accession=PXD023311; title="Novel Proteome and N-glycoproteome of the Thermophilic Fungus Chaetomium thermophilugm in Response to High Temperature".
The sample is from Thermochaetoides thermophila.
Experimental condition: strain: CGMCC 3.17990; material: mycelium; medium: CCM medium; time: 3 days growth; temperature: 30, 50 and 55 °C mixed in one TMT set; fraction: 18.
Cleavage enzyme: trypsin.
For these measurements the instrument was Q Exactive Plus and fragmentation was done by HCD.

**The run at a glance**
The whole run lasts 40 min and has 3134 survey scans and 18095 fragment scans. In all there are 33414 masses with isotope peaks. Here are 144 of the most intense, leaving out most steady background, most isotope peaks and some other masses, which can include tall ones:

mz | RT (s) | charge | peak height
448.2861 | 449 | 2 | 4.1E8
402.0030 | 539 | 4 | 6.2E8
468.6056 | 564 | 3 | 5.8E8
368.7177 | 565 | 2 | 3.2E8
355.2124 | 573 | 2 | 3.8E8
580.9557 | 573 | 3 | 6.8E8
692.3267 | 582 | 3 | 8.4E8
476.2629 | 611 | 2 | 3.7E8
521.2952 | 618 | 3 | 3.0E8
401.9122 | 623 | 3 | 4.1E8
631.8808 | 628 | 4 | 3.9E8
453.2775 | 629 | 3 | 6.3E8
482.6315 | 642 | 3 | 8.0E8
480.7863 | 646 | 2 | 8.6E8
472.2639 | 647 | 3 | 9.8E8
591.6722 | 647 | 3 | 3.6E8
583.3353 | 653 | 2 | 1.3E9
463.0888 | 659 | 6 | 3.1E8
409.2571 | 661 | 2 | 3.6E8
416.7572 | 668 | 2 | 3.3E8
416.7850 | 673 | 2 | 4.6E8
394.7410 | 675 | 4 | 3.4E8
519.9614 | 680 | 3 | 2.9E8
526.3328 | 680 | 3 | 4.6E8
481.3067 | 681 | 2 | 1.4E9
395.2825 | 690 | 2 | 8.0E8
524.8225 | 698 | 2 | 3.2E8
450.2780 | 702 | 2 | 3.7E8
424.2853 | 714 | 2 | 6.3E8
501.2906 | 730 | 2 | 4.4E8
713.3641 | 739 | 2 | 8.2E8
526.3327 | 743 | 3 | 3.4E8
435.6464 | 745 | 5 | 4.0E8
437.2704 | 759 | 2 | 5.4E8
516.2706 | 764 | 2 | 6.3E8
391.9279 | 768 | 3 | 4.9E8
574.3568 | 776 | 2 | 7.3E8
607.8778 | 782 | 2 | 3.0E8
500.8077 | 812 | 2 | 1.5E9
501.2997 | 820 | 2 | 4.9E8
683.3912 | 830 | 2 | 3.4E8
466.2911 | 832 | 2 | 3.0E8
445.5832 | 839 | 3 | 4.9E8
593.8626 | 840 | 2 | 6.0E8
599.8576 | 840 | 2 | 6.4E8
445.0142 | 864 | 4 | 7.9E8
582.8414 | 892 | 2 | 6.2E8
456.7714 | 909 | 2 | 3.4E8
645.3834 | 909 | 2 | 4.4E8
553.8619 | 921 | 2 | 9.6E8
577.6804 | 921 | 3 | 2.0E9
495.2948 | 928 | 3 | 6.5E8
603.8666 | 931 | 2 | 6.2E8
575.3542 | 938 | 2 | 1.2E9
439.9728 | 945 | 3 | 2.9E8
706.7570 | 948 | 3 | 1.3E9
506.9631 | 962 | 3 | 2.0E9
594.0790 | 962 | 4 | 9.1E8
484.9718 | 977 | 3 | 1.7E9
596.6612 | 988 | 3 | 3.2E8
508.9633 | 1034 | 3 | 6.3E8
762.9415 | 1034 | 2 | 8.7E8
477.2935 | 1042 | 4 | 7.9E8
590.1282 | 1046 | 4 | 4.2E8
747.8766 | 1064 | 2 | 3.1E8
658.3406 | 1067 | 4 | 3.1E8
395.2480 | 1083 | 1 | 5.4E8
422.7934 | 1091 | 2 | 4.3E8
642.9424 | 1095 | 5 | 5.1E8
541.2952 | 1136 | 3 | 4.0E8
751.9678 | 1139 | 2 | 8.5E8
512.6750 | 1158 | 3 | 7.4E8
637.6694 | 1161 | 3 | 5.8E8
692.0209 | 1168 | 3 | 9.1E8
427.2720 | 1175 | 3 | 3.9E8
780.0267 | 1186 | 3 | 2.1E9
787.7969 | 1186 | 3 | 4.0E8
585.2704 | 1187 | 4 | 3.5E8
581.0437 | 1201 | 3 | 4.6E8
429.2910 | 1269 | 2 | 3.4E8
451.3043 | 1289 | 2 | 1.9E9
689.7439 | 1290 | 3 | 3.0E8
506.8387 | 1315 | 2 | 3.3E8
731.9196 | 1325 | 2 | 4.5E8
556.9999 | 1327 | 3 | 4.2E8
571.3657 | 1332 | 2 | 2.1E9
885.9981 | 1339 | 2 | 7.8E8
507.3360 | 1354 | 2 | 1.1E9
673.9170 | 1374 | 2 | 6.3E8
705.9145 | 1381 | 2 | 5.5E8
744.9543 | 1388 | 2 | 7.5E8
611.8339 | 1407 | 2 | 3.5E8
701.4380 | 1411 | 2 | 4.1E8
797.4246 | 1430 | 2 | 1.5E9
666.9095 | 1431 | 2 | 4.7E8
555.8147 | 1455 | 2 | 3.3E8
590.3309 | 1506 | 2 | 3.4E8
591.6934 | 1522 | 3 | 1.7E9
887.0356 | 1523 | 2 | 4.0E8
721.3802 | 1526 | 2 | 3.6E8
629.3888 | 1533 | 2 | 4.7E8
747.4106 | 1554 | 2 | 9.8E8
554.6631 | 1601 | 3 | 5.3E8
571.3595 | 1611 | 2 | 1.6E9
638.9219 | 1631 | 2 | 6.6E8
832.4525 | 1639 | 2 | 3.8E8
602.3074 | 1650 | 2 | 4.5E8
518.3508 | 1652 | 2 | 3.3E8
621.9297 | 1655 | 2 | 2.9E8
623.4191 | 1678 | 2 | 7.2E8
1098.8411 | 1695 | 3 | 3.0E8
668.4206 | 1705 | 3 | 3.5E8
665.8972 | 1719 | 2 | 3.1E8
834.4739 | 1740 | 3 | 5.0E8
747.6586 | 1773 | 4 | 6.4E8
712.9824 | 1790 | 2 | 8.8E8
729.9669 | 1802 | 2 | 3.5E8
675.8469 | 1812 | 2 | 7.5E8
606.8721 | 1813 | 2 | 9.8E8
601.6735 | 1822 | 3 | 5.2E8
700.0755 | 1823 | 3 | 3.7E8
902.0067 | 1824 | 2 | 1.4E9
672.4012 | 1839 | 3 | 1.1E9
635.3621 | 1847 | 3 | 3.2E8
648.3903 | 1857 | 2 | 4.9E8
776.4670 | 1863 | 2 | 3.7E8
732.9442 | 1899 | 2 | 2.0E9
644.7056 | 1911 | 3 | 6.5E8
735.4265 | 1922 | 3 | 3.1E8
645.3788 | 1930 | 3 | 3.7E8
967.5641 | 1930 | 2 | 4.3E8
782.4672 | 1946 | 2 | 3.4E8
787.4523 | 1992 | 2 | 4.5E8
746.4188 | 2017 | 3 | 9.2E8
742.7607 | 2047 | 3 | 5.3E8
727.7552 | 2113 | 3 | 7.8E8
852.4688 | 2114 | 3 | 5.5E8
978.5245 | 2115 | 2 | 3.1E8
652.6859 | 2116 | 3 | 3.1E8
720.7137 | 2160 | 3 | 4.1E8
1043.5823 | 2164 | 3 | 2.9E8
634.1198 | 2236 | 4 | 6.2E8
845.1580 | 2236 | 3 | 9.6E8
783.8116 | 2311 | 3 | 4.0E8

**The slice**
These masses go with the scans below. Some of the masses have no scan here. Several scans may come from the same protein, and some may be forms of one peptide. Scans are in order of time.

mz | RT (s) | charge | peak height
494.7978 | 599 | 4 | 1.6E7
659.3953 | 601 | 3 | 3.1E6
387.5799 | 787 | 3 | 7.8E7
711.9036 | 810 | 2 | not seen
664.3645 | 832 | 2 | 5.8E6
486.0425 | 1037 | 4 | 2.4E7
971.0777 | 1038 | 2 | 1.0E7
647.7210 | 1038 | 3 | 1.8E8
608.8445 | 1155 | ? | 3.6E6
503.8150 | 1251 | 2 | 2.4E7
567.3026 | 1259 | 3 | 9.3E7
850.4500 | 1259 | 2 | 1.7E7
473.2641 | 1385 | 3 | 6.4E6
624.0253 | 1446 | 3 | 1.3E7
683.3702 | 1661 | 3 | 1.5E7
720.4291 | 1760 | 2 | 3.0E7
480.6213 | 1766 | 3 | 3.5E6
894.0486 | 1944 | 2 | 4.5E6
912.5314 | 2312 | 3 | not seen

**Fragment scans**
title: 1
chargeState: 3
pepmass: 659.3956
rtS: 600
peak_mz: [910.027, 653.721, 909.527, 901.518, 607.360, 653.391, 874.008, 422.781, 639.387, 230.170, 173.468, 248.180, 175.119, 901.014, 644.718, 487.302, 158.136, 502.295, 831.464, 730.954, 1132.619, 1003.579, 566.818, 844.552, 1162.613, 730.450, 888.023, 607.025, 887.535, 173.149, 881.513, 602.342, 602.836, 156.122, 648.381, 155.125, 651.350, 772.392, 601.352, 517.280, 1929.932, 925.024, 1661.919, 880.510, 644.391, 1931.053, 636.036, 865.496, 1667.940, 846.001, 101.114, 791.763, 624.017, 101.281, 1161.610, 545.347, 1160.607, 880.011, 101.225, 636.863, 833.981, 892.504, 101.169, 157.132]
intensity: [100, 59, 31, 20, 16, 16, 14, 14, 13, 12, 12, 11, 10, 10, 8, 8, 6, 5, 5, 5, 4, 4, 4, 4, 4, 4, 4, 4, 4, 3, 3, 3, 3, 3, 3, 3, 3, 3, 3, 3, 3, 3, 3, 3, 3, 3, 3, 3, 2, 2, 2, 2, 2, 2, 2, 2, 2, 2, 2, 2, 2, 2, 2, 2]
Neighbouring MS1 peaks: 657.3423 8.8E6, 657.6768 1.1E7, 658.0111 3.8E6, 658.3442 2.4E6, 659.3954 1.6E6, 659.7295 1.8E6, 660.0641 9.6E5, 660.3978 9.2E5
Ranking:
1. (tmt)-GTEK(tmt)EEAIQK(tmt)R, probability 99%
Protein: Guanylate kinase (CTHT_0035690, G0S705, Chaetomium thermophilum)
Annotation:
y(1) 175.119
intact tag 230.170
y(5) 2+ 422.781
y(6) 2+ 487.302
b(5) 2+ 502.295
b(3) 517.280
b(6) 2+ 566.818
parent-H2O 3+ 653.391
parent-NH3 3+ 653.721
y(8) 2+ 730.450
y(8) 2+ isotope 730.954
y(5) 844.552
b(5) 1003.579
b(6) 1132.619

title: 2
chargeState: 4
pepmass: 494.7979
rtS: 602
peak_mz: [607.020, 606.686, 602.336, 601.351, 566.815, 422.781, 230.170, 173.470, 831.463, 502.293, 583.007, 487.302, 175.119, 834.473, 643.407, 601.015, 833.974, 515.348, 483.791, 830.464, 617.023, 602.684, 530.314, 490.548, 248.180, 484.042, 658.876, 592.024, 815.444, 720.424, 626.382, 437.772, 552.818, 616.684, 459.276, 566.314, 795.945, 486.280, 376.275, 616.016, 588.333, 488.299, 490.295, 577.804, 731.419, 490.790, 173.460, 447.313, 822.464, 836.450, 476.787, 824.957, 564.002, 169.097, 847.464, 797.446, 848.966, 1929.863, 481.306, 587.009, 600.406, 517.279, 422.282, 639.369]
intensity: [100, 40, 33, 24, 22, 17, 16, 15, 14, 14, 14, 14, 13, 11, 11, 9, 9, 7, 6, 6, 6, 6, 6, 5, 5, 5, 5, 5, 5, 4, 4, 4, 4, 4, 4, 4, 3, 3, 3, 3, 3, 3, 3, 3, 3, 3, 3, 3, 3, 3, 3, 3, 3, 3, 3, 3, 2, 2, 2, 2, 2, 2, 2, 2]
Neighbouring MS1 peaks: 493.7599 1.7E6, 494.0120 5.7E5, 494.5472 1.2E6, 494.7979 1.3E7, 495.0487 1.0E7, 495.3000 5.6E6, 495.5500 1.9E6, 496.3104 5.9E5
Same neutral mass as scan 1, at another charge and at about the same time. Recurring here: that scan's b(3), b(5) 2+, b(6) 2+, y(1), y(5) 2+ and y(6) 2+.
Ranking:
1. (tmt)-GTEK(tmt)EEAIQK(tmt)R, probability 99%
Protein: Guanylate kinase (CTHT_0035690, G0S705, Chaetomium thermophilum)
Annotation:
y(1) 175.119
intact tag 230.170
y(5) 2+ 422.781
b(4) 2+ 437.772
y(6) 2+ 487.302
parent-H2O 4+ 490.295
parent-H2O 4+ isotope 490.548
b(5) 2+ 502.293
y(2)-NH3 515.348
b(3) 517.279
y(9) 3+ 530.314
y(10) 3+ 564.002
b(6) 2+ 566.815
b(10) 3+ 601.351
b(7) 2+ 602.336
y(3)-NH3 643.407
b(8) 2+ 658.876

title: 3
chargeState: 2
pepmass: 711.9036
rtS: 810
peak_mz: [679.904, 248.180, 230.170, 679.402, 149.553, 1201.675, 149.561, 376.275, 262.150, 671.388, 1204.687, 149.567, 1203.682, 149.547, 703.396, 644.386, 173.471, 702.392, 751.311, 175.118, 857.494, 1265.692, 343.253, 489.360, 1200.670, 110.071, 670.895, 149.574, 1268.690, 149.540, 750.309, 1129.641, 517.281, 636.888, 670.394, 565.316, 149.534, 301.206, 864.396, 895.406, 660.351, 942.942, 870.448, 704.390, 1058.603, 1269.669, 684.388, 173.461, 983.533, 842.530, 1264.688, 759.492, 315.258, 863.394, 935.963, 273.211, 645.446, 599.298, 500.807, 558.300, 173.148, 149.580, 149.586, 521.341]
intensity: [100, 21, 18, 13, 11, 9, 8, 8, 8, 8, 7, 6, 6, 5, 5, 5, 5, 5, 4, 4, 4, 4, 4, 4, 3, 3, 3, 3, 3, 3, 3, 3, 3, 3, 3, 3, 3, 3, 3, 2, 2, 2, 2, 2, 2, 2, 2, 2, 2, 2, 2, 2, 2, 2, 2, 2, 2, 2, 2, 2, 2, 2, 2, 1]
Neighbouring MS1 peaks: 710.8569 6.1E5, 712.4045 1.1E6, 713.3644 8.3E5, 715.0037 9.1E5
Ranking:
1. (tmt)-ASEM(ox)NGVLK(tmt), probability 90%
Protein: Actin-related protein 2/3 complex subunit 5 (CTHT_0005540, G0RY60, Chaetomium thermophilum)
Annotation:
intact tag 230.170
a(1) 273.211
b(1) 301.206
y(1) 376.275
y(2) 489.360
b(3) 517.281
y(4) 645.446
parent-CH4SO 2+ 679.904
parent-NH3 2+ 703.396
y(5) 759.492
y(6)-CH4SO 842.530
b(7)-CH4SO 870.448
b(8)-CH4SO 983.533
y(8)-CH4SO 1058.603

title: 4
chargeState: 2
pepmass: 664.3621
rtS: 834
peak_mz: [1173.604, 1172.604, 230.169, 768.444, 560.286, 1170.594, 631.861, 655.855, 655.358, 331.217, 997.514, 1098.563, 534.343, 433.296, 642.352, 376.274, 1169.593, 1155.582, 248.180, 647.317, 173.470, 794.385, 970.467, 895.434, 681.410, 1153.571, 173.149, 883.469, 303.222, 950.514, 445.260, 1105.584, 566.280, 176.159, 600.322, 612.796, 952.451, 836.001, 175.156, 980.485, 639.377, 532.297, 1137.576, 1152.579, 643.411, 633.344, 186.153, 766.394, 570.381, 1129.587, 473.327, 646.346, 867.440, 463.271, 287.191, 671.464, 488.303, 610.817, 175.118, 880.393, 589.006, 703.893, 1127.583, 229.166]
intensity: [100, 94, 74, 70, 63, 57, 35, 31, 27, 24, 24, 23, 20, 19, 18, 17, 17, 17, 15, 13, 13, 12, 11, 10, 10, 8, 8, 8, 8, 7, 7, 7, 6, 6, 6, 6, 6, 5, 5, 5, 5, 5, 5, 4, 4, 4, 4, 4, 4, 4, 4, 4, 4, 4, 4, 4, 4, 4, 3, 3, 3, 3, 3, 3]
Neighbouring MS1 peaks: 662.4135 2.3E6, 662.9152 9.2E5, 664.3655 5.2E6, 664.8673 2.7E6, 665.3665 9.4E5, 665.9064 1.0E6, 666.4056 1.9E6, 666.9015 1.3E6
Ranking:
1. (tmt)-TNDSFTGK(tmt), probability 99%
Protein: Uncharacterized protein (CTHT_0008770, G0S052, Chaetomium thermophilum)
Annotation:
intact tag 230.169
a(1) 303.222
b(1) 331.217
y(1) 376.274
y(2) 433.296
b(2) 445.260
y(3) 534.343
b(3) 560.286
b(4) 647.317
parent-H2O 2+ 655.358
parent-NH3 2+ 655.855
y(4) 681.410
a(5) 766.394
y(5) 768.444
b(5) 794.385
a(6) 867.440
y(6) 883.469
b(6) 895.434
b(7) 952.451
y(7)-NH3 980.485
y(7) 997.514

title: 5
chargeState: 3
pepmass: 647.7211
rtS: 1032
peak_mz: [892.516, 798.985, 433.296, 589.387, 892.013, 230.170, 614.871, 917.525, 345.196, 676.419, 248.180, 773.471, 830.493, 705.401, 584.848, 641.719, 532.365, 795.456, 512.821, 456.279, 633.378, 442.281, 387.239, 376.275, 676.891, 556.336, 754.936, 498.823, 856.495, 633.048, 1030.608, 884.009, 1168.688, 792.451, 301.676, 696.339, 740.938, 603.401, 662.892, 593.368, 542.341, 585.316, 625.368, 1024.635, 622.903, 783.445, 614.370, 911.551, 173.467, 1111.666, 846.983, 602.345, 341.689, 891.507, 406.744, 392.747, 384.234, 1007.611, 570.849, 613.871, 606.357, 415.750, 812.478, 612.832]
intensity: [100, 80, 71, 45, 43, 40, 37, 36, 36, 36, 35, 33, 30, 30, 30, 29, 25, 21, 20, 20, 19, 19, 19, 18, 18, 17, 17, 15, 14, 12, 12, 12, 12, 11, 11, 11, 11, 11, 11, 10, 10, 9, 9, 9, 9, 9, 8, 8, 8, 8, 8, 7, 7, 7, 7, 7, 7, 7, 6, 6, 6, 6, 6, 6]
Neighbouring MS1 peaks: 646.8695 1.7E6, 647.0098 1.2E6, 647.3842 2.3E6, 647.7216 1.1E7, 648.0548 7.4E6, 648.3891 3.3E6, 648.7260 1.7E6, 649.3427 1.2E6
Ranking:
1. (tmt)-DTRPIVISGPSGVGK(tmt), probability 99%
Protein: Guanylate kinase (CTHT_0035690, G0S705, Chaetomium thermophilum)
Annotation:
intact tag 230.170
b(3) 2+ 301.676
b(4)-NH3 2+ 341.689
b(1) 345.196
y(1) 376.275
y(6) 2+ 387.239
b(5) 2+ 406.744
y(7) 2+ 415.750
y(2) 433.296
b(6) 2+ 456.279
b(7) 2+ 512.821
y(3) 532.365
b(8) 2+ 556.336
b(9) 2+ 584.848
b(3)-NH3 585.316
y(4) 589.387
b(3) 602.345
b(10) 2+ 633.378
parent-H2O 3+ 641.719
y(5) 676.419
b(11) 2+ 676.891
b(12) 2+ 705.401
b(13) 2+ 754.936
y(6) 773.471
b(14) 2+ 783.445
b(5)-NH3 795.456
y(14) 2+ 798.985
b(5) 812.478
y(7) 830.493
b(6) 911.551
y(8) 917.525
b(7)-NH3 1007.611
b(7) 1024.635
y(9) 1030.608
b(8) 1111.666
b(9) 1168.688

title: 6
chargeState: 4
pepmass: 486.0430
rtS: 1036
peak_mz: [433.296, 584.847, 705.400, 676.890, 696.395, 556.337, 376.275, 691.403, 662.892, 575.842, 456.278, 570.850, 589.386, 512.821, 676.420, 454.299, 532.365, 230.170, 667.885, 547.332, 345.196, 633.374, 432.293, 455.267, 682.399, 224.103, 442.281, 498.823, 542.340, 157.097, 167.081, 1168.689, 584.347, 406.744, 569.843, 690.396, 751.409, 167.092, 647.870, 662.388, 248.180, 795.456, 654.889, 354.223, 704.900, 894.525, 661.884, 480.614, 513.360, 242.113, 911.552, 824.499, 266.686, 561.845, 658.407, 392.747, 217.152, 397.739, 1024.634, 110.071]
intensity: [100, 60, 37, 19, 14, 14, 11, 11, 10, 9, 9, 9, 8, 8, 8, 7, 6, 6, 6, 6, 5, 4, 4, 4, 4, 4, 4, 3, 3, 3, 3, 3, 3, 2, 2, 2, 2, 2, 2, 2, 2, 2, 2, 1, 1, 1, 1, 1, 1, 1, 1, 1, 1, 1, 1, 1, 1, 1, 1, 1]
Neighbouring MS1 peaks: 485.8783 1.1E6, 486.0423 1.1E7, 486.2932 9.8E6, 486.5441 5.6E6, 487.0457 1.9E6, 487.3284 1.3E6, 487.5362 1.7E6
Same neutral mass as scan 5, at another charge and at about the same time. Recurring here: scan 5's b(10) 2+, b(11) 2+, b(12) 2+, y(1), y(2), y(3), y(4) and y(5).
Ranking:
1. (tmt)-DTRPIVISGPSGVGK(tmt), probability 99%
Protein: Guanylate kinase (CTHT_0035690, G0S705, Chaetomium thermophilum)
Annotation:
internal GV 157.097
y(2) 2+ 217.152
internal SGP-H2O 224.103
intact tag 230.170
internal SGP 242.113
y(3) 2+ 266.686
b(1) 345.196
y(1) 376.275
b(5)-H2O 2+ 397.739
b(5) 2+ 406.744
y(2) 433.296
b(6) 2+ 456.278
b(7) 2+ 512.821
y(3) 532.365
b(8)-H2O 2+ 547.332
b(8) 2+ 556.337
b(9)-H2O 2+ 575.842
b(9) 2+ 584.847
y(4) 589.386
b(10) 2+ 633.374
y(5)-H2O 658.407
b(11)-H2O 2+ 667.885
y(5) 676.420
b(11) 2+ 676.890
b(12)-H2O 2+ 696.395
b(12) 2+ 705.400
b(5)-NH3 795.456
b(6)-NH3 894.525
b(6) 911.552
b(7) 1024.634
b(9) 1168.689

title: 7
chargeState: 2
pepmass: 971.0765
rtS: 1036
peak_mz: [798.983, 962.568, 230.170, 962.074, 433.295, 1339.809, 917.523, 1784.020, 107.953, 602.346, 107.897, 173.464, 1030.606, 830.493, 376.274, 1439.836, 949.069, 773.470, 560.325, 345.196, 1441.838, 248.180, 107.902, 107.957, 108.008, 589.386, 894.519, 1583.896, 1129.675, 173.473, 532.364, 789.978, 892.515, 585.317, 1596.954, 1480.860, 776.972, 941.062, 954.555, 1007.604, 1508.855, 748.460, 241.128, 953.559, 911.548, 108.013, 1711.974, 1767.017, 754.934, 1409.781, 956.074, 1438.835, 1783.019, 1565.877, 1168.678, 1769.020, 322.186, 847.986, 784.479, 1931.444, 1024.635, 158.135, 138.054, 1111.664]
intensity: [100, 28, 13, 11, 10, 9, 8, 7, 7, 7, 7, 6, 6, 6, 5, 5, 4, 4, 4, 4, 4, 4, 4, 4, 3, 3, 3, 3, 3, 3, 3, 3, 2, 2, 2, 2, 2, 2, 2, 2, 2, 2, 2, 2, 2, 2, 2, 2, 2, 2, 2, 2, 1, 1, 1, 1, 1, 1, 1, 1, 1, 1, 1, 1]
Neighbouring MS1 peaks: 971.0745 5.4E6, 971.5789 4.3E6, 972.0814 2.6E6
The same neutral mass as scan 5, in a different charge state and at about the same time. The peaks in common include scan 5's y(2), y(3), y(4), y(6), y(7), y(8), y(9) and y(14) 2+.
Ranking:
1. (tmt)-DTRPIVISGPSGVGK(tmt), probability 99%
Protein: Guanylate kinase (CTHT_0035690, G0S705, Chaetomium thermophilum)
Annotation:
intact tag 230.170
b(1) 345.196
y(1) 376.274
y(2) 433.295
y(3) 532.364
b(3)-NH3 585.317
y(4) 589.386
b(3) 602.346
y(13) 2+ 748.460
b(13) 2+ 754.934
y(6) 773.470
y(14)-H2O 2+ 789.978
y(14) 2+ 798.983
y(7) 830.493
b(6)-NH3 894.519
b(6) 911.548
y(8) 917.523
parent-H2O 2+ 962.074
parent-NH3 2+ 962.568
b(7)-NH3 1007.604
b(7) 1024.635
y(9) 1030.606
b(8) 1111.664
y(10) 1129.675
b(9) 1168.678
y(12) 1339.809
b(12) 1409.781
a(13) 1480.860
b(13) 1508.855
b(14) 1565.877
y(14) 1596.954

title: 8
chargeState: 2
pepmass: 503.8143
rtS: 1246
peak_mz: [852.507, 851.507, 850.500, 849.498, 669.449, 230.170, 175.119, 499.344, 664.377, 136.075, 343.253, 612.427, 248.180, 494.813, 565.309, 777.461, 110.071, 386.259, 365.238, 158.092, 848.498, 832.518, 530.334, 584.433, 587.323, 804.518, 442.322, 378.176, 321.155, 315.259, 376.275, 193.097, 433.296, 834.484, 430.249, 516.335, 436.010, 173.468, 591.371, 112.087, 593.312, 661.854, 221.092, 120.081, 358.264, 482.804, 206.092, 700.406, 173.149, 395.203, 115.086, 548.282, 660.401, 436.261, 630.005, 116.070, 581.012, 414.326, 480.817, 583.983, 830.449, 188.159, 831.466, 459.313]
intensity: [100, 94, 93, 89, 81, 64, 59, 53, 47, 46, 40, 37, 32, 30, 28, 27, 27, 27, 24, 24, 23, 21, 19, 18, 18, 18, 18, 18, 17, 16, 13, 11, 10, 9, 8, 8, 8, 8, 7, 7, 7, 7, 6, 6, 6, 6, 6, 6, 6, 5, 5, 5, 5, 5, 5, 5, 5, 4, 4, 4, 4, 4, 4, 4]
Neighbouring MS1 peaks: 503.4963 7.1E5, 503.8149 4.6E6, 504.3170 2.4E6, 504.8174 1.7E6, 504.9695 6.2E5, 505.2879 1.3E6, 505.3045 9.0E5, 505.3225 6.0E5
Ranking:
1. (tmt)-LVGIGYR, probability 99%
Protein: Large ribosomal subunit protein uL6m (CTHT_0043460, G0S8U5, Chaetomium thermophilum)
Annotation:
immonium R-NH3 112.087
immonium Y 136.075
y(1)-NH3 158.092
y(1) 175.119
intact tag 230.170
a(1) 315.259
y(2)-NH3 321.155
b(1) 343.253
y(3)-NH3 378.176
y(3) 395.203
a(2) 414.326
b(2) 442.322
parent-H2O 2+ 494.813
b(3) 499.344
y(5)-NH3 548.282
y(5) 565.309
a(4) 584.433
b(4) 612.427
y(6) 664.377
b(5) 669.449
a(6) 804.518
b(6) 832.518

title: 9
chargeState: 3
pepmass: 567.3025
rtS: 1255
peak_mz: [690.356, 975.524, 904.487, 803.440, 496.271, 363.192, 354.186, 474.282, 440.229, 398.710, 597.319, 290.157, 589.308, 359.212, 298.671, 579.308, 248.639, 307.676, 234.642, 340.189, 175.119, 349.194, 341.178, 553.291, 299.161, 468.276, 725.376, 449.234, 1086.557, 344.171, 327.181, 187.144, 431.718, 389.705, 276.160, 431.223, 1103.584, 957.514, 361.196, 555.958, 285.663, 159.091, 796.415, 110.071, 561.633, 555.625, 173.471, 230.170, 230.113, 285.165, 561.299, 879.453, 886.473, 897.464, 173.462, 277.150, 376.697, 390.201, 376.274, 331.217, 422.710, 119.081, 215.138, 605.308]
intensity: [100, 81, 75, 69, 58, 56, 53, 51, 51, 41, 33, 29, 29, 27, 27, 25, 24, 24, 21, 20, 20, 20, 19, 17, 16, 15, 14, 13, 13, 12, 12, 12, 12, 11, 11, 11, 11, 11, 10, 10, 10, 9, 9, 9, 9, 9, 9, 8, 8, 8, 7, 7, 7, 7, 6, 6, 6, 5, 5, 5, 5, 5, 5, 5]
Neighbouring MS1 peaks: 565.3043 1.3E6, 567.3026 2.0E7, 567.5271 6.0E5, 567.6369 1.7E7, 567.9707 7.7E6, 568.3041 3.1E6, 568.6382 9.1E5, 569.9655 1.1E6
Ranking:
1. (tmt)-EHTQATLTDIWR, probability 99%
Protein: Actin-related protein 2/3 complex subunit 5 (CTHT_0005540, G0RY60, Chaetomium thermophilum)
Annotation:
immonium H 110.071
immonium W 159.091
y(1) 175.119
internal TL-CO 187.144
internal TL 215.138
internal TQ 230.113
intact tag 230.170
b(2) 2+ 248.639
b(3)-H2O 2+ 290.157
b(3) 2+ 299.161
a(1) 331.217
y(2)-NH3 344.171
b(4)-H2O 2+ 354.186
b(1) 359.212
y(2) 361.196
b(4) 2+ 363.192
b(5)-H2O 2+ 389.705
b(5)-NH3 2+ 390.201
b(5) 2+ 398.710
b(6)-H2O 2+ 440.229
b(6) 2+ 449.234
a(2) 468.276
y(3) 474.282
b(2) 496.271
parent-H2O 3+ 561.299
parent-NH3 3+ 561.633
b(3)-H2O 579.308
y(4) 589.308
b(3) 597.319
y(5) 690.356
b(4) 725.376
b(5) 796.415
y(6) 803.440
b(6)-H2O 879.453
y(7)-H2O 886.473
b(6) 897.464
y(7) 904.487
y(8)-H2O 957.514
y(8) 975.524
y(9)-NH3 1086.557
y(9) 1103.584

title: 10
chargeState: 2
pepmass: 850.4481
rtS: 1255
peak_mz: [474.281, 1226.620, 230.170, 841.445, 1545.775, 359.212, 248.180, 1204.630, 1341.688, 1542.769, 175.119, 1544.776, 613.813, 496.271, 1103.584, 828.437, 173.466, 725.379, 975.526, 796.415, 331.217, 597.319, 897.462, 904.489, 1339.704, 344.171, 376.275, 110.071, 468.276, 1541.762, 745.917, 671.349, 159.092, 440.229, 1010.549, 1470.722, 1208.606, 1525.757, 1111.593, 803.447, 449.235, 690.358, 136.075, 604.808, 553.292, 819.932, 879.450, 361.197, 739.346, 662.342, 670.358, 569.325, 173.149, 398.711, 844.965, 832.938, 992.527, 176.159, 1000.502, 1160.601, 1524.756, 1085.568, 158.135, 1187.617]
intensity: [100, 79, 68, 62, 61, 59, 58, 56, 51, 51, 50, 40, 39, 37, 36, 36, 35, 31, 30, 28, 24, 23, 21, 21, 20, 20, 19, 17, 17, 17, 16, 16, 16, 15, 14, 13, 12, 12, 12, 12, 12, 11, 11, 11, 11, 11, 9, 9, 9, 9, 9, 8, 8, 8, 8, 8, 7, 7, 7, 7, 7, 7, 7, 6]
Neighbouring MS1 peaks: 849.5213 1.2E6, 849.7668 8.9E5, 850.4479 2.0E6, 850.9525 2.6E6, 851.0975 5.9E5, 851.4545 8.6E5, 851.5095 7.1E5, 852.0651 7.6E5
Same neutral mass as scan 9, in a different charge state and at about the same time. Recurring here: that scan's y(1), y(2), y(3), y(5), y(6), y(7), y(8) and y(9).
Ranking:
1. (tmt)-EHTQATLTDIWR, probability 99%
Protein: Actin-related protein 2/3 complex subunit 5 (CTHT_0005540, G0RY60, Chaetomium thermophilum)
Annotation:
immonium H 110.071
immonium W 159.092
y(1) 175.119
intact tag 230.170
a(1) 331.217
y(2)-NH3 344.171
b(1) 359.212
y(2) 361.197
b(6)-H2O 2+ 440.229
b(6) 2+ 449.235
a(2) 468.276
y(3) 474.281
b(2) 496.271
a(3) 569.325
b(3) 597.319
b(9)-H2O 2+ 604.808
b(9) 2+ 613.813
y(11)-H2O 2+ 662.342
b(10) 2+ 670.358
y(11) 2+ 671.349
y(5) 690.358
b(4) 725.379
b(5) 796.415
y(6) 803.447
parent-H2O 2+ 841.445
b(6)-H2O 879.450
b(6) 897.462
y(7) 904.489
y(8) 975.526
b(7)-H2O 992.527
b(7) 1010.549
y(9)-H2O 1085.568
y(9) 1103.584
b(8) 1111.593
y(10) 1204.630
b(9)-H2O 1208.606
b(9) 1226.620
b(10) 1339.704
y(11) 1341.688

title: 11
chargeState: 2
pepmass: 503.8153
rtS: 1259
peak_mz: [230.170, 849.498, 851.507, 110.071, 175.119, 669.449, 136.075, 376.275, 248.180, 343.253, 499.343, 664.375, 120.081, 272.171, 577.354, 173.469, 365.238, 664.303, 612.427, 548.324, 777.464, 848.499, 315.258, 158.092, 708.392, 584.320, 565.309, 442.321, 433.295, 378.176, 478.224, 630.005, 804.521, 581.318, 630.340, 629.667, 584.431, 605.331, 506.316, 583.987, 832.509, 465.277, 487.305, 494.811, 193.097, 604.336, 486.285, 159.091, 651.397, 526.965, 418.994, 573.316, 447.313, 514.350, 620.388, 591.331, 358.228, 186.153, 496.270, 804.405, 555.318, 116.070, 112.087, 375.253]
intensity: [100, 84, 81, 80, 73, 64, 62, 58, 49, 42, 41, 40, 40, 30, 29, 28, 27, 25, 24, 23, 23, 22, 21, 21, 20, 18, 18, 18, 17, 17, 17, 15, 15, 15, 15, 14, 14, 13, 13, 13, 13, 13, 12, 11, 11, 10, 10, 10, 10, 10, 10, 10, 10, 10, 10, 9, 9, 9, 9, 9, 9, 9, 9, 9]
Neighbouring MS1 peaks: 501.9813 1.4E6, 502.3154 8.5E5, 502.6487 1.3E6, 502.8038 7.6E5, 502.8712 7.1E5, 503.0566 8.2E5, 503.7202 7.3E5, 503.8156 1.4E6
The same precursor as scan 8 and at about the same time. Shared peaks include that scan's b(2), b(3), b(4), b(5), b(6), y(1), y(5) and y(6).
Ranking:
1. (tmt)-LVGIGYR, probability 99%
Protein: Large ribosomal subunit protein uL6m (CTHT_0043460, G0S8U5, Chaetomium thermophilum)
Annotation:
immonium R-NH3 112.087
immonium Y 136.075
y(1)-NH3 158.092
y(1) 175.119
intact tag 230.170
a(1) 315.258
b(1) 343.253
y(3)-NH3 378.176
b(2) 442.321
parent-H2O 2+ 494.811
b(3) 499.343
y(5) 565.309
a(4) 584.431
b(4) 612.427
y(6) 664.375
b(5) 669.449
a(6) 804.521
b(6) 832.509

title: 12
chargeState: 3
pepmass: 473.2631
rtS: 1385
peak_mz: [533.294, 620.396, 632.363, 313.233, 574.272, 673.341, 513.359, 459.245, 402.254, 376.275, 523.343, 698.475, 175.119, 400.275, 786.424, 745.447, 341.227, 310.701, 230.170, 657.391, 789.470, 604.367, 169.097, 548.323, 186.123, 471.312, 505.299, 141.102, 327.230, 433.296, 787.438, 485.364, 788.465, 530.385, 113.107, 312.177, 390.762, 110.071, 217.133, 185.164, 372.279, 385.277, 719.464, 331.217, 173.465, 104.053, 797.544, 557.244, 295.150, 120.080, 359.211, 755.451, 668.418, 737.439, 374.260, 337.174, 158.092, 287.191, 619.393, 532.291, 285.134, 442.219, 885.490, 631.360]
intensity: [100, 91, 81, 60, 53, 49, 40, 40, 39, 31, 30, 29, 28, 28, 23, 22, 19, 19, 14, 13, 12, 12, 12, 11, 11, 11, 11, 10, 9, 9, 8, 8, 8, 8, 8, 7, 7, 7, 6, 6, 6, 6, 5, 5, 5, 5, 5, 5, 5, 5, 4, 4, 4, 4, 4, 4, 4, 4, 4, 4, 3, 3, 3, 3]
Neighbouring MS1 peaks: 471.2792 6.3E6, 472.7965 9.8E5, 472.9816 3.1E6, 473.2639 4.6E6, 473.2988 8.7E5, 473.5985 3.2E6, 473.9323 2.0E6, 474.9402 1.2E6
Ranking:
1. (tmt)-TAMVLVDFHR, probability 99%
Protein: Protein phosphatase methylesterase 1 (CTHT_0053880, G0SBK3, Chaetomium thermophilum)
Annotation:
immonium M 104.053
immonium H 110.071
immonium F 120.080
y(1)-NH3 158.092
y(1) 175.119
intact tag 230.170
internal FH 285.134
y(2)-NH3 295.150
y(2) 312.177
b(1) 331.217
y(5) 2+ 337.174
a(2) 374.260
b(2) 402.254
y(3)-NH3 442.219
y(3) 459.245
a(3) 505.299
b(3) 533.294
y(4)-NH3 557.244
y(4) 574.272
a(4) 604.367
b(4) 632.363
y(5) 673.341
b(5) 745.447
y(6) 786.424
y(7) 885.490

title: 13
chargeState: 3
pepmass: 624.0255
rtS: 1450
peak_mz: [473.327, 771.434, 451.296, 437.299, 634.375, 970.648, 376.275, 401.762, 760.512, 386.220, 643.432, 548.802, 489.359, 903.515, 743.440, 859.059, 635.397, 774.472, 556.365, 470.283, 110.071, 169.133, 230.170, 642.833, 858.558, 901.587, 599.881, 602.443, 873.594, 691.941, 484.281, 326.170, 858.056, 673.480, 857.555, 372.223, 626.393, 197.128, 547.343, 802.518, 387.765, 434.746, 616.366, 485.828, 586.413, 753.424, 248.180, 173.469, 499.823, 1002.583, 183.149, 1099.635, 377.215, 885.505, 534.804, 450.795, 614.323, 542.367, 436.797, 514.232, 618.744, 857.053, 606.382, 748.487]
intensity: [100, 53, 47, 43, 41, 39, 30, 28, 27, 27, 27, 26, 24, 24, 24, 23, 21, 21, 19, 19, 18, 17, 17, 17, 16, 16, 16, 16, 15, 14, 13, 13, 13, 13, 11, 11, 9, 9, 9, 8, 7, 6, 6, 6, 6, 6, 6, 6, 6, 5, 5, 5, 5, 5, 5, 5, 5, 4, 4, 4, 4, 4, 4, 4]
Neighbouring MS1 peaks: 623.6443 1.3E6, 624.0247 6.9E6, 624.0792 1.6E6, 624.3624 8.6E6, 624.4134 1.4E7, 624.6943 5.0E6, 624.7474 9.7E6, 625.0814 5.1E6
Ranking:
1. (tmt)-LGFSHPVEMGLPK(tmt), probability 99%
Protein: Large ribosomal subunit protein uL6m (CTHT_0043460, G0S8U5, Chaetomium thermophilum)
Annotation:
immonium H 110.071
internal PV-CO 169.133
internal PV 197.128
intact tag 230.170
internal PVE 326.170
y(1) 376.275
b(5)-H2O 2+ 377.215
b(5) 2+ 386.220
b(6) 2+ 434.746
y(2) 473.327
b(7) 2+ 484.281
internal PVEMG 514.232
b(3) 547.343
b(8) 2+ 548.802
y(3) 586.413
a(4) 606.382
b(9) 2+ 614.323
b(4)-H2O 616.366
b(4) 634.375
b(10) 2+ 642.833
y(4) 643.432
a(5) 743.440
b(5)-H2O 753.424
b(5) 771.434
y(5) 774.472
y(6)-H2O 885.505
y(6) 903.515
y(7) 1002.583
y(8) 1099.635
Further peaks fit a co-eluting peptide: (tmt)-K(tmt)QSVPLSALIK(tmt) [z=3] - y(2) 489.359, y(3) 602.443, y(4) 673.480, y(5) 760.512, b(3) 802.518, y(6) 873.594, b(4) 901.587, y(7) 970.648

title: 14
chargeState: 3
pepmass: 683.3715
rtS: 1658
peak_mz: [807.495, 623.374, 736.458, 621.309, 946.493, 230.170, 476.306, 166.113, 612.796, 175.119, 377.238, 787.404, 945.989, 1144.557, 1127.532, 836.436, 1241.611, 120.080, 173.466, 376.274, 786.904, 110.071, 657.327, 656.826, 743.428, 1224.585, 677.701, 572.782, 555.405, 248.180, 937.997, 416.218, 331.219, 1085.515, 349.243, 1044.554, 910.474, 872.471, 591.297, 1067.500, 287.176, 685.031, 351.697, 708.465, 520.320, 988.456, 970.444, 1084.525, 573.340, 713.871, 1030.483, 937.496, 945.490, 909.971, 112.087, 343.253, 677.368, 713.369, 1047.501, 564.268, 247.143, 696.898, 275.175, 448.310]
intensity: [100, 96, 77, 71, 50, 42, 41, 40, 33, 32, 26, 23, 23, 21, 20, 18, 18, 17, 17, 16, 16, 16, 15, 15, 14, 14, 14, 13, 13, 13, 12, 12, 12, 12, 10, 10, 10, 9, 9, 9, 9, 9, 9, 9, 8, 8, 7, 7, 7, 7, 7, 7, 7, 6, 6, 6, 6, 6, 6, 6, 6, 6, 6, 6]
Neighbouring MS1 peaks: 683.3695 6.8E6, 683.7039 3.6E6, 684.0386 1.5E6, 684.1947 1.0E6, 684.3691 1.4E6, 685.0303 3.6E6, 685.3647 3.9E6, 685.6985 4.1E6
Ranking:
1. (tmt)-FVFIAPPSEEELERR, probability 99%
Protein: Guanylate kinase (CTHT_0035690, G0S705, Chaetomium thermophilum)
Annotation:
immonium R-NH3 112.087
immonium F 120.080
y(2) 2+ 166.113
y(1) 175.119
intact tag 230.170
internal VF 247.143
y(4) 2+ 287.176
y(2) 331.219
a(1) 349.243
y(5) 2+ 351.697
b(1) 377.238
y(6) 2+ 416.218
a(2) 448.310
b(2) 476.306
y(9)-NH3 2+ 564.268
y(9) 2+ 572.782
y(4) 573.340
y(10)-NH3 2+ 612.796
y(10) 2+ 621.309
b(3) 623.374
y(11) 2+ 656.826
y(11) 2+ isotope 657.327
parent-H2O 3+ 677.368
parent-NH3 3+ 677.701
a(4) 708.465
y(12) 2+ 713.369
y(12) 2+ isotope 713.871
b(4) 736.458
y(13) 2+ 786.904
y(13) 2+ isotope 787.404
b(5) 807.495
y(14) 2+ 836.436
b(14) 2+ 937.496
b(14) 2+ isotope 937.997
y(8)-NH3 1030.483
y(8) 1047.501
y(9)-NH3 1127.532
y(9) 1144.557
y(10)-NH3 1224.585
y(10) 1241.611

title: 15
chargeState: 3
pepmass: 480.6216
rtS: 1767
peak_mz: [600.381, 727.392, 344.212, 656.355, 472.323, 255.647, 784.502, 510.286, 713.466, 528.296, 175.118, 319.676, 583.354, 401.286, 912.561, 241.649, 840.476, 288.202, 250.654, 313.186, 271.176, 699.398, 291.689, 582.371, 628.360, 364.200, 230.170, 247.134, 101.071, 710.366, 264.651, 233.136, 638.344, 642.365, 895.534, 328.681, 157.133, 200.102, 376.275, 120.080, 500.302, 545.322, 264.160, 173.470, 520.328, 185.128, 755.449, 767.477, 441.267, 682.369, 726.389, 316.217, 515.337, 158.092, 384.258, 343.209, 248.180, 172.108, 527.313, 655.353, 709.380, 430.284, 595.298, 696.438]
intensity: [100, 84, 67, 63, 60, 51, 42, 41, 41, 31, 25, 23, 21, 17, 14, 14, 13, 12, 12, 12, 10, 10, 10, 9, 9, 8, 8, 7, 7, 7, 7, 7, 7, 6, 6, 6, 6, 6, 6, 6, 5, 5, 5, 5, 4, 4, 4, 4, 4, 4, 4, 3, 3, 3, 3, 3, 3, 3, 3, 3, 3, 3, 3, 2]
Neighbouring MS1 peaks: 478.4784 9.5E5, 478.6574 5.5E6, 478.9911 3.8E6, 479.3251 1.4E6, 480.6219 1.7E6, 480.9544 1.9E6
Ranking:
1. (tmt)-NPSQALQAILR, probability 99%
Protein: YEATS domain-containing protein (CTHT_0026540, G0S6K5, Chaetomium thermophilum)
Annotation:
immonium Q 101.071
internal AL-CO 157.133
y(1)-NH3 158.092
internal QA-CO 172.108
y(1) 175.118
internal AL 185.128
internal QA 200.102
intact tag 230.170
y(2)-NH3 271.176
y(2) 288.202
internal QAL 313.186
a(1) 316.217
b(1) 344.212
y(3)-NH3 384.258
y(3) 401.286
b(2) 441.267
y(4) 472.323
y(9) 2+ 500.302
b(3)-H2O 510.286
b(3) 528.296
y(5)-NH3 583.354
y(5) 600.381
a(4) 628.360
b(4)-H2O 638.344
b(4) 656.355
y(6)-NH3 696.438
a(5) 699.398
b(5)-H2O 709.380
b(5)-NH3 710.366
y(6) 713.466
b(5) 727.392
y(7)-NH3 767.477
y(7) 784.502
b(6) 840.476
y(8)-NH3 895.534
y(8) 912.561

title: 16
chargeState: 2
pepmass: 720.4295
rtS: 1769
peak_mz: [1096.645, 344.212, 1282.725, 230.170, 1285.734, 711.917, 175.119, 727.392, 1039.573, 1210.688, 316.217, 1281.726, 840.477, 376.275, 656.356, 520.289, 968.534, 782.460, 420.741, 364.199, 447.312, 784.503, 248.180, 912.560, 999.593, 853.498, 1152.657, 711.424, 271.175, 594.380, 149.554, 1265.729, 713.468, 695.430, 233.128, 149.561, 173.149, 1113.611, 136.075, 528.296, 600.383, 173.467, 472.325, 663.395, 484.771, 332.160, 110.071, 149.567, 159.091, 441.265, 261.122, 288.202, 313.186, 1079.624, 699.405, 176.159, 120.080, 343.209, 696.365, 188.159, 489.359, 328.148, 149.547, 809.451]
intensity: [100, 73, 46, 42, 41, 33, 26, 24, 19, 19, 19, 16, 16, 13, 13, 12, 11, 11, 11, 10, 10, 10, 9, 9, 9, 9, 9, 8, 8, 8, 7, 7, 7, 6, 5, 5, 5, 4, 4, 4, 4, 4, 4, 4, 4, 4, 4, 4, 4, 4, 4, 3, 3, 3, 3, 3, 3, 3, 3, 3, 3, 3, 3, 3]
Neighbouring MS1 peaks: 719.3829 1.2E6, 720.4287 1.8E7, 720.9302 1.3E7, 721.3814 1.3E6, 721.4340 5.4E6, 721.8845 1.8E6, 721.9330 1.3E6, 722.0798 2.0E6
The same neutral mass as scan 15, in a different charge state and at about the same time. Recurring here: scan 15's b(6), y(1), y(2), y(4), y(5), y(6), y(7) and y(8).
Ranking:
1. (tmt)-NPSQALQAILR, probability 99%
Protein: YEATS domain-containing protein (CTHT_0026540, G0S6K5, Chaetomium thermophilum)
Annotation:
y(1) 175.119
intact tag 230.170
y(2)-NH3 271.175
y(2) 288.202
internal QAL 313.186
a(1) 316.217
b(1) 344.212
b(2) 441.265
y(4) 472.325
b(3) 528.296
y(5) 600.383
b(4) 656.356
parent-H2O 2+ 711.424
parent-NH3 2+ 711.917
y(6) 713.468
b(5) 727.392
y(7) 784.503
b(6) 840.477
y(8) 912.560
b(7) 968.534
y(9) 999.593
b(8) 1039.573
y(10)-NH3 1079.624
y(10) 1096.645
b(9) 1152.657
b(10) 1265.729

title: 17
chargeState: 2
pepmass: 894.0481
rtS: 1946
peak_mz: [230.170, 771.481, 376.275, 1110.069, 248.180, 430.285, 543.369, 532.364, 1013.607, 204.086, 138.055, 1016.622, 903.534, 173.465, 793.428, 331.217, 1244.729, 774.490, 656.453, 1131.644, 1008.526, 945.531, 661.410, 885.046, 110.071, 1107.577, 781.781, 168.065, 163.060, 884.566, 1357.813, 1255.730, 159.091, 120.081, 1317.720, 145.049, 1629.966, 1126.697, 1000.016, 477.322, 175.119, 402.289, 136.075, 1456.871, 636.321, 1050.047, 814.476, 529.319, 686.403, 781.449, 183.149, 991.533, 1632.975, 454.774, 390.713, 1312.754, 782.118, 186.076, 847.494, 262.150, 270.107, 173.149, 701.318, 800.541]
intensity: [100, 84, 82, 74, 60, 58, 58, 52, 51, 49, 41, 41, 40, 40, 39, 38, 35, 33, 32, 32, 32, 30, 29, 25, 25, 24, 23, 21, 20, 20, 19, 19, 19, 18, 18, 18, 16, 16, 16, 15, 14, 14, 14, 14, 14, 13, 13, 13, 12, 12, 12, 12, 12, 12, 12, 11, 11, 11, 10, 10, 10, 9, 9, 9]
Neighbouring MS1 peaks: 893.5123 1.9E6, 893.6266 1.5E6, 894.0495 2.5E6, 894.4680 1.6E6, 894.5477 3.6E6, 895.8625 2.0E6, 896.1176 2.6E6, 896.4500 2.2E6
Ranking:
1. (tmt)-TVILDIEIEGVK(tmt), probability 99%
Protein: Guanylate kinase (CTHT_0035690, G0S705, Chaetomium thermophilum)
Annotation:
intact tag 230.170
b(1) 331.217
y(1) 376.275
a(2) 402.289
b(2) 430.285
y(3) 532.364
b(3) 543.369
b(4) 656.453
y(4) 661.410
b(5) 771.481
y(5) 774.490
b(6) 884.566
parent-H2O 2+ 885.046
y(6) 903.534
b(7) 1013.607
y(7) 1016.622
b(8) 1126.697
y(8) 1131.644
y(9) 1244.729
b(9) 1255.730
b(10) 1312.754
y(10) 1357.813
y(11) 1456.871

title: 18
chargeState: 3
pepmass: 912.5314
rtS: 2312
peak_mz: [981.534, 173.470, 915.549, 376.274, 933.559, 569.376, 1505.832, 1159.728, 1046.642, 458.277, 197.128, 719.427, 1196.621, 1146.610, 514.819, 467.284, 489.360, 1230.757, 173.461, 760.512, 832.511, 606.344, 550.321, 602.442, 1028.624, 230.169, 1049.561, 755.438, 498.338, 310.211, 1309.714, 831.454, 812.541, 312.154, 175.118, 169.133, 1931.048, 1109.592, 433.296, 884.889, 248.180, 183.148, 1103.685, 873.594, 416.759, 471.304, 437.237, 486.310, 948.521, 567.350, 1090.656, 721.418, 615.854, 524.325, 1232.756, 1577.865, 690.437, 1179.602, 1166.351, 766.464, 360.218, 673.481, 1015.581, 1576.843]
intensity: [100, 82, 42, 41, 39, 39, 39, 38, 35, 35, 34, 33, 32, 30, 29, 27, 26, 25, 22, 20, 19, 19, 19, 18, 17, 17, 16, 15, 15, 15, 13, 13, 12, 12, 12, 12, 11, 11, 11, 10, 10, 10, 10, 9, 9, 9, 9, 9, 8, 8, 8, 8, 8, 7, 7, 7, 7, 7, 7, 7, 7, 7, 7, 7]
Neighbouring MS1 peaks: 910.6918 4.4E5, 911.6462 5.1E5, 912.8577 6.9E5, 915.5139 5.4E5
Ranking:
1. (tmt)-FTQILTLLAPVLSQPEADAPLIR, probability 99%
Protein: Uncharacterized protein (CTHT_0008770, G0S052, Chaetomium thermophilum)
Annotation:
internal PV-CO 169.133
y(1) 175.118
internal PV 197.128
intact tag 230.169
internal PVL 310.211
y(4) 498.338
y(5) 569.376
b(3) 606.344
b(4) 719.427
y(7) 755.438
b(5) 832.511
b(6)-H2O 915.549
b(6) 933.559
y(9) 981.534
b(7)-H2O 1028.624
b(7) 1046.642
y(10) 1109.592
b(8) 1159.728
y(11)-NH3 1179.602
y(11) 1196.621
b(9) 1230.757
y(12) 1309.714
y(14) 1505.832

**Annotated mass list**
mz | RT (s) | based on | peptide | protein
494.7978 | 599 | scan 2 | (tmt)-GTEK(tmt)EEAIQK(tmt)R | Guanylate kinase (G0S705)
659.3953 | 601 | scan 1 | (tmt)-GTEK(tmt)EEAIQK(tmt)R | Guanylate kinase (G0S705)
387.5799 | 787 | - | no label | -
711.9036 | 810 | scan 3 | (tmt)-ASEM(ox)NGVLK(tmt) | Actin-related protein 2/3 complex subunit 5 (G0RY60)
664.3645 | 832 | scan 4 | (tmt)-TNDSFTGK(tmt) | Uncharacterized protein (G0S052)
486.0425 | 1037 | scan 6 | (tmt)-DTRPIVISGPSGVGK(tmt) | Guanylate kinase (G0S705)
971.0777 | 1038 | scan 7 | (tmt)-DTRPIVISGPSGVGK(tmt) | Guanylate kinase (G0S705)
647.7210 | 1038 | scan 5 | (tmt)-DTRPIVISGPSGVGK(tmt) | Guanylate kinase (G0S705)
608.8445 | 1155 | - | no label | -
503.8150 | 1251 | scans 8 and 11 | (tmt)-LVGIGYR | Large ribosomal subunit protein uL6m (G0S8U5)
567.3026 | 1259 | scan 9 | (tmt)-EHTQATLTDIWR | Actin-related protein 2/3 complex subunit 5 (G0RY60)
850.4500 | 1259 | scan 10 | (tmt)-EHTQATLTDIWR | Actin-related protein 2/3 complex subunit 5 (G0RY60)
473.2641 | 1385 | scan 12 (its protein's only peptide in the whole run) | (tmt)-TAMVLVDFHR | Protein phosphatase methylesterase 1 (G0SBK3) (rests on one peptide)
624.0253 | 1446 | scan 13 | (tmt)-LGFSHPVEMGLPK(tmt) | Large ribosomal subunit protein uL6m (G0S8U5)
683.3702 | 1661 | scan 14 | (tmt)-FVFIAPPSEEELERR | Guanylate kinase (G0S705)
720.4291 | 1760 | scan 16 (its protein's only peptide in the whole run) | (tmt)-NPSQALQAILR | YEATS domain-containing protein (G0S6K5) (rests on one peptide)
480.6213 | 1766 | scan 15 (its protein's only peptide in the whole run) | (tmt)-NPSQALQAILR | YEATS domain-containing protein (G0S6K5) (rests on one peptide)
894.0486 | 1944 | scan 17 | (tmt)-TVILDIEIEGVK(tmt) | Guanylate kinase (G0S705)
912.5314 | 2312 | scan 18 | (tmt)-FTQILTLLAPVLSQPEADAPLIR | Uncharacterized protein (G0S052)

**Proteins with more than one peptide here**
- Scans 1, 2, 5, 6, 7, 14 and 17: 4 peptides of Guanylate kinase (CTHT_0035690, G0S705, Chaetomium thermophilum). These scans cover residues 7-21, 101-112, 123-137 and 142-152 of its 197 residues.
- Scans 3, 9 and 10: 2 peptides of Actin-related protein 2/3 complex subunit 5 (CTHT_0005540, G0RY60, Chaetomium thermophilum). These scans cover residues 6-17 and 105-113 of its 206 residues.
- Scans 4 and 18: 2 peptides of Uncharacterized protein (CTHT_0008770, G0S052, Chaetomium thermophilum). These scans cover residues 85-107 and 427-434 of its 1235 residues.
- Scans 8, 11 and 13: 2 peptides of Large ribosomal subunit protein uL6m (CTHT_0043460, G0S8U5, Chaetomium thermophilum). These scans cover residues 159-165 and 187-199 of its 257 residues.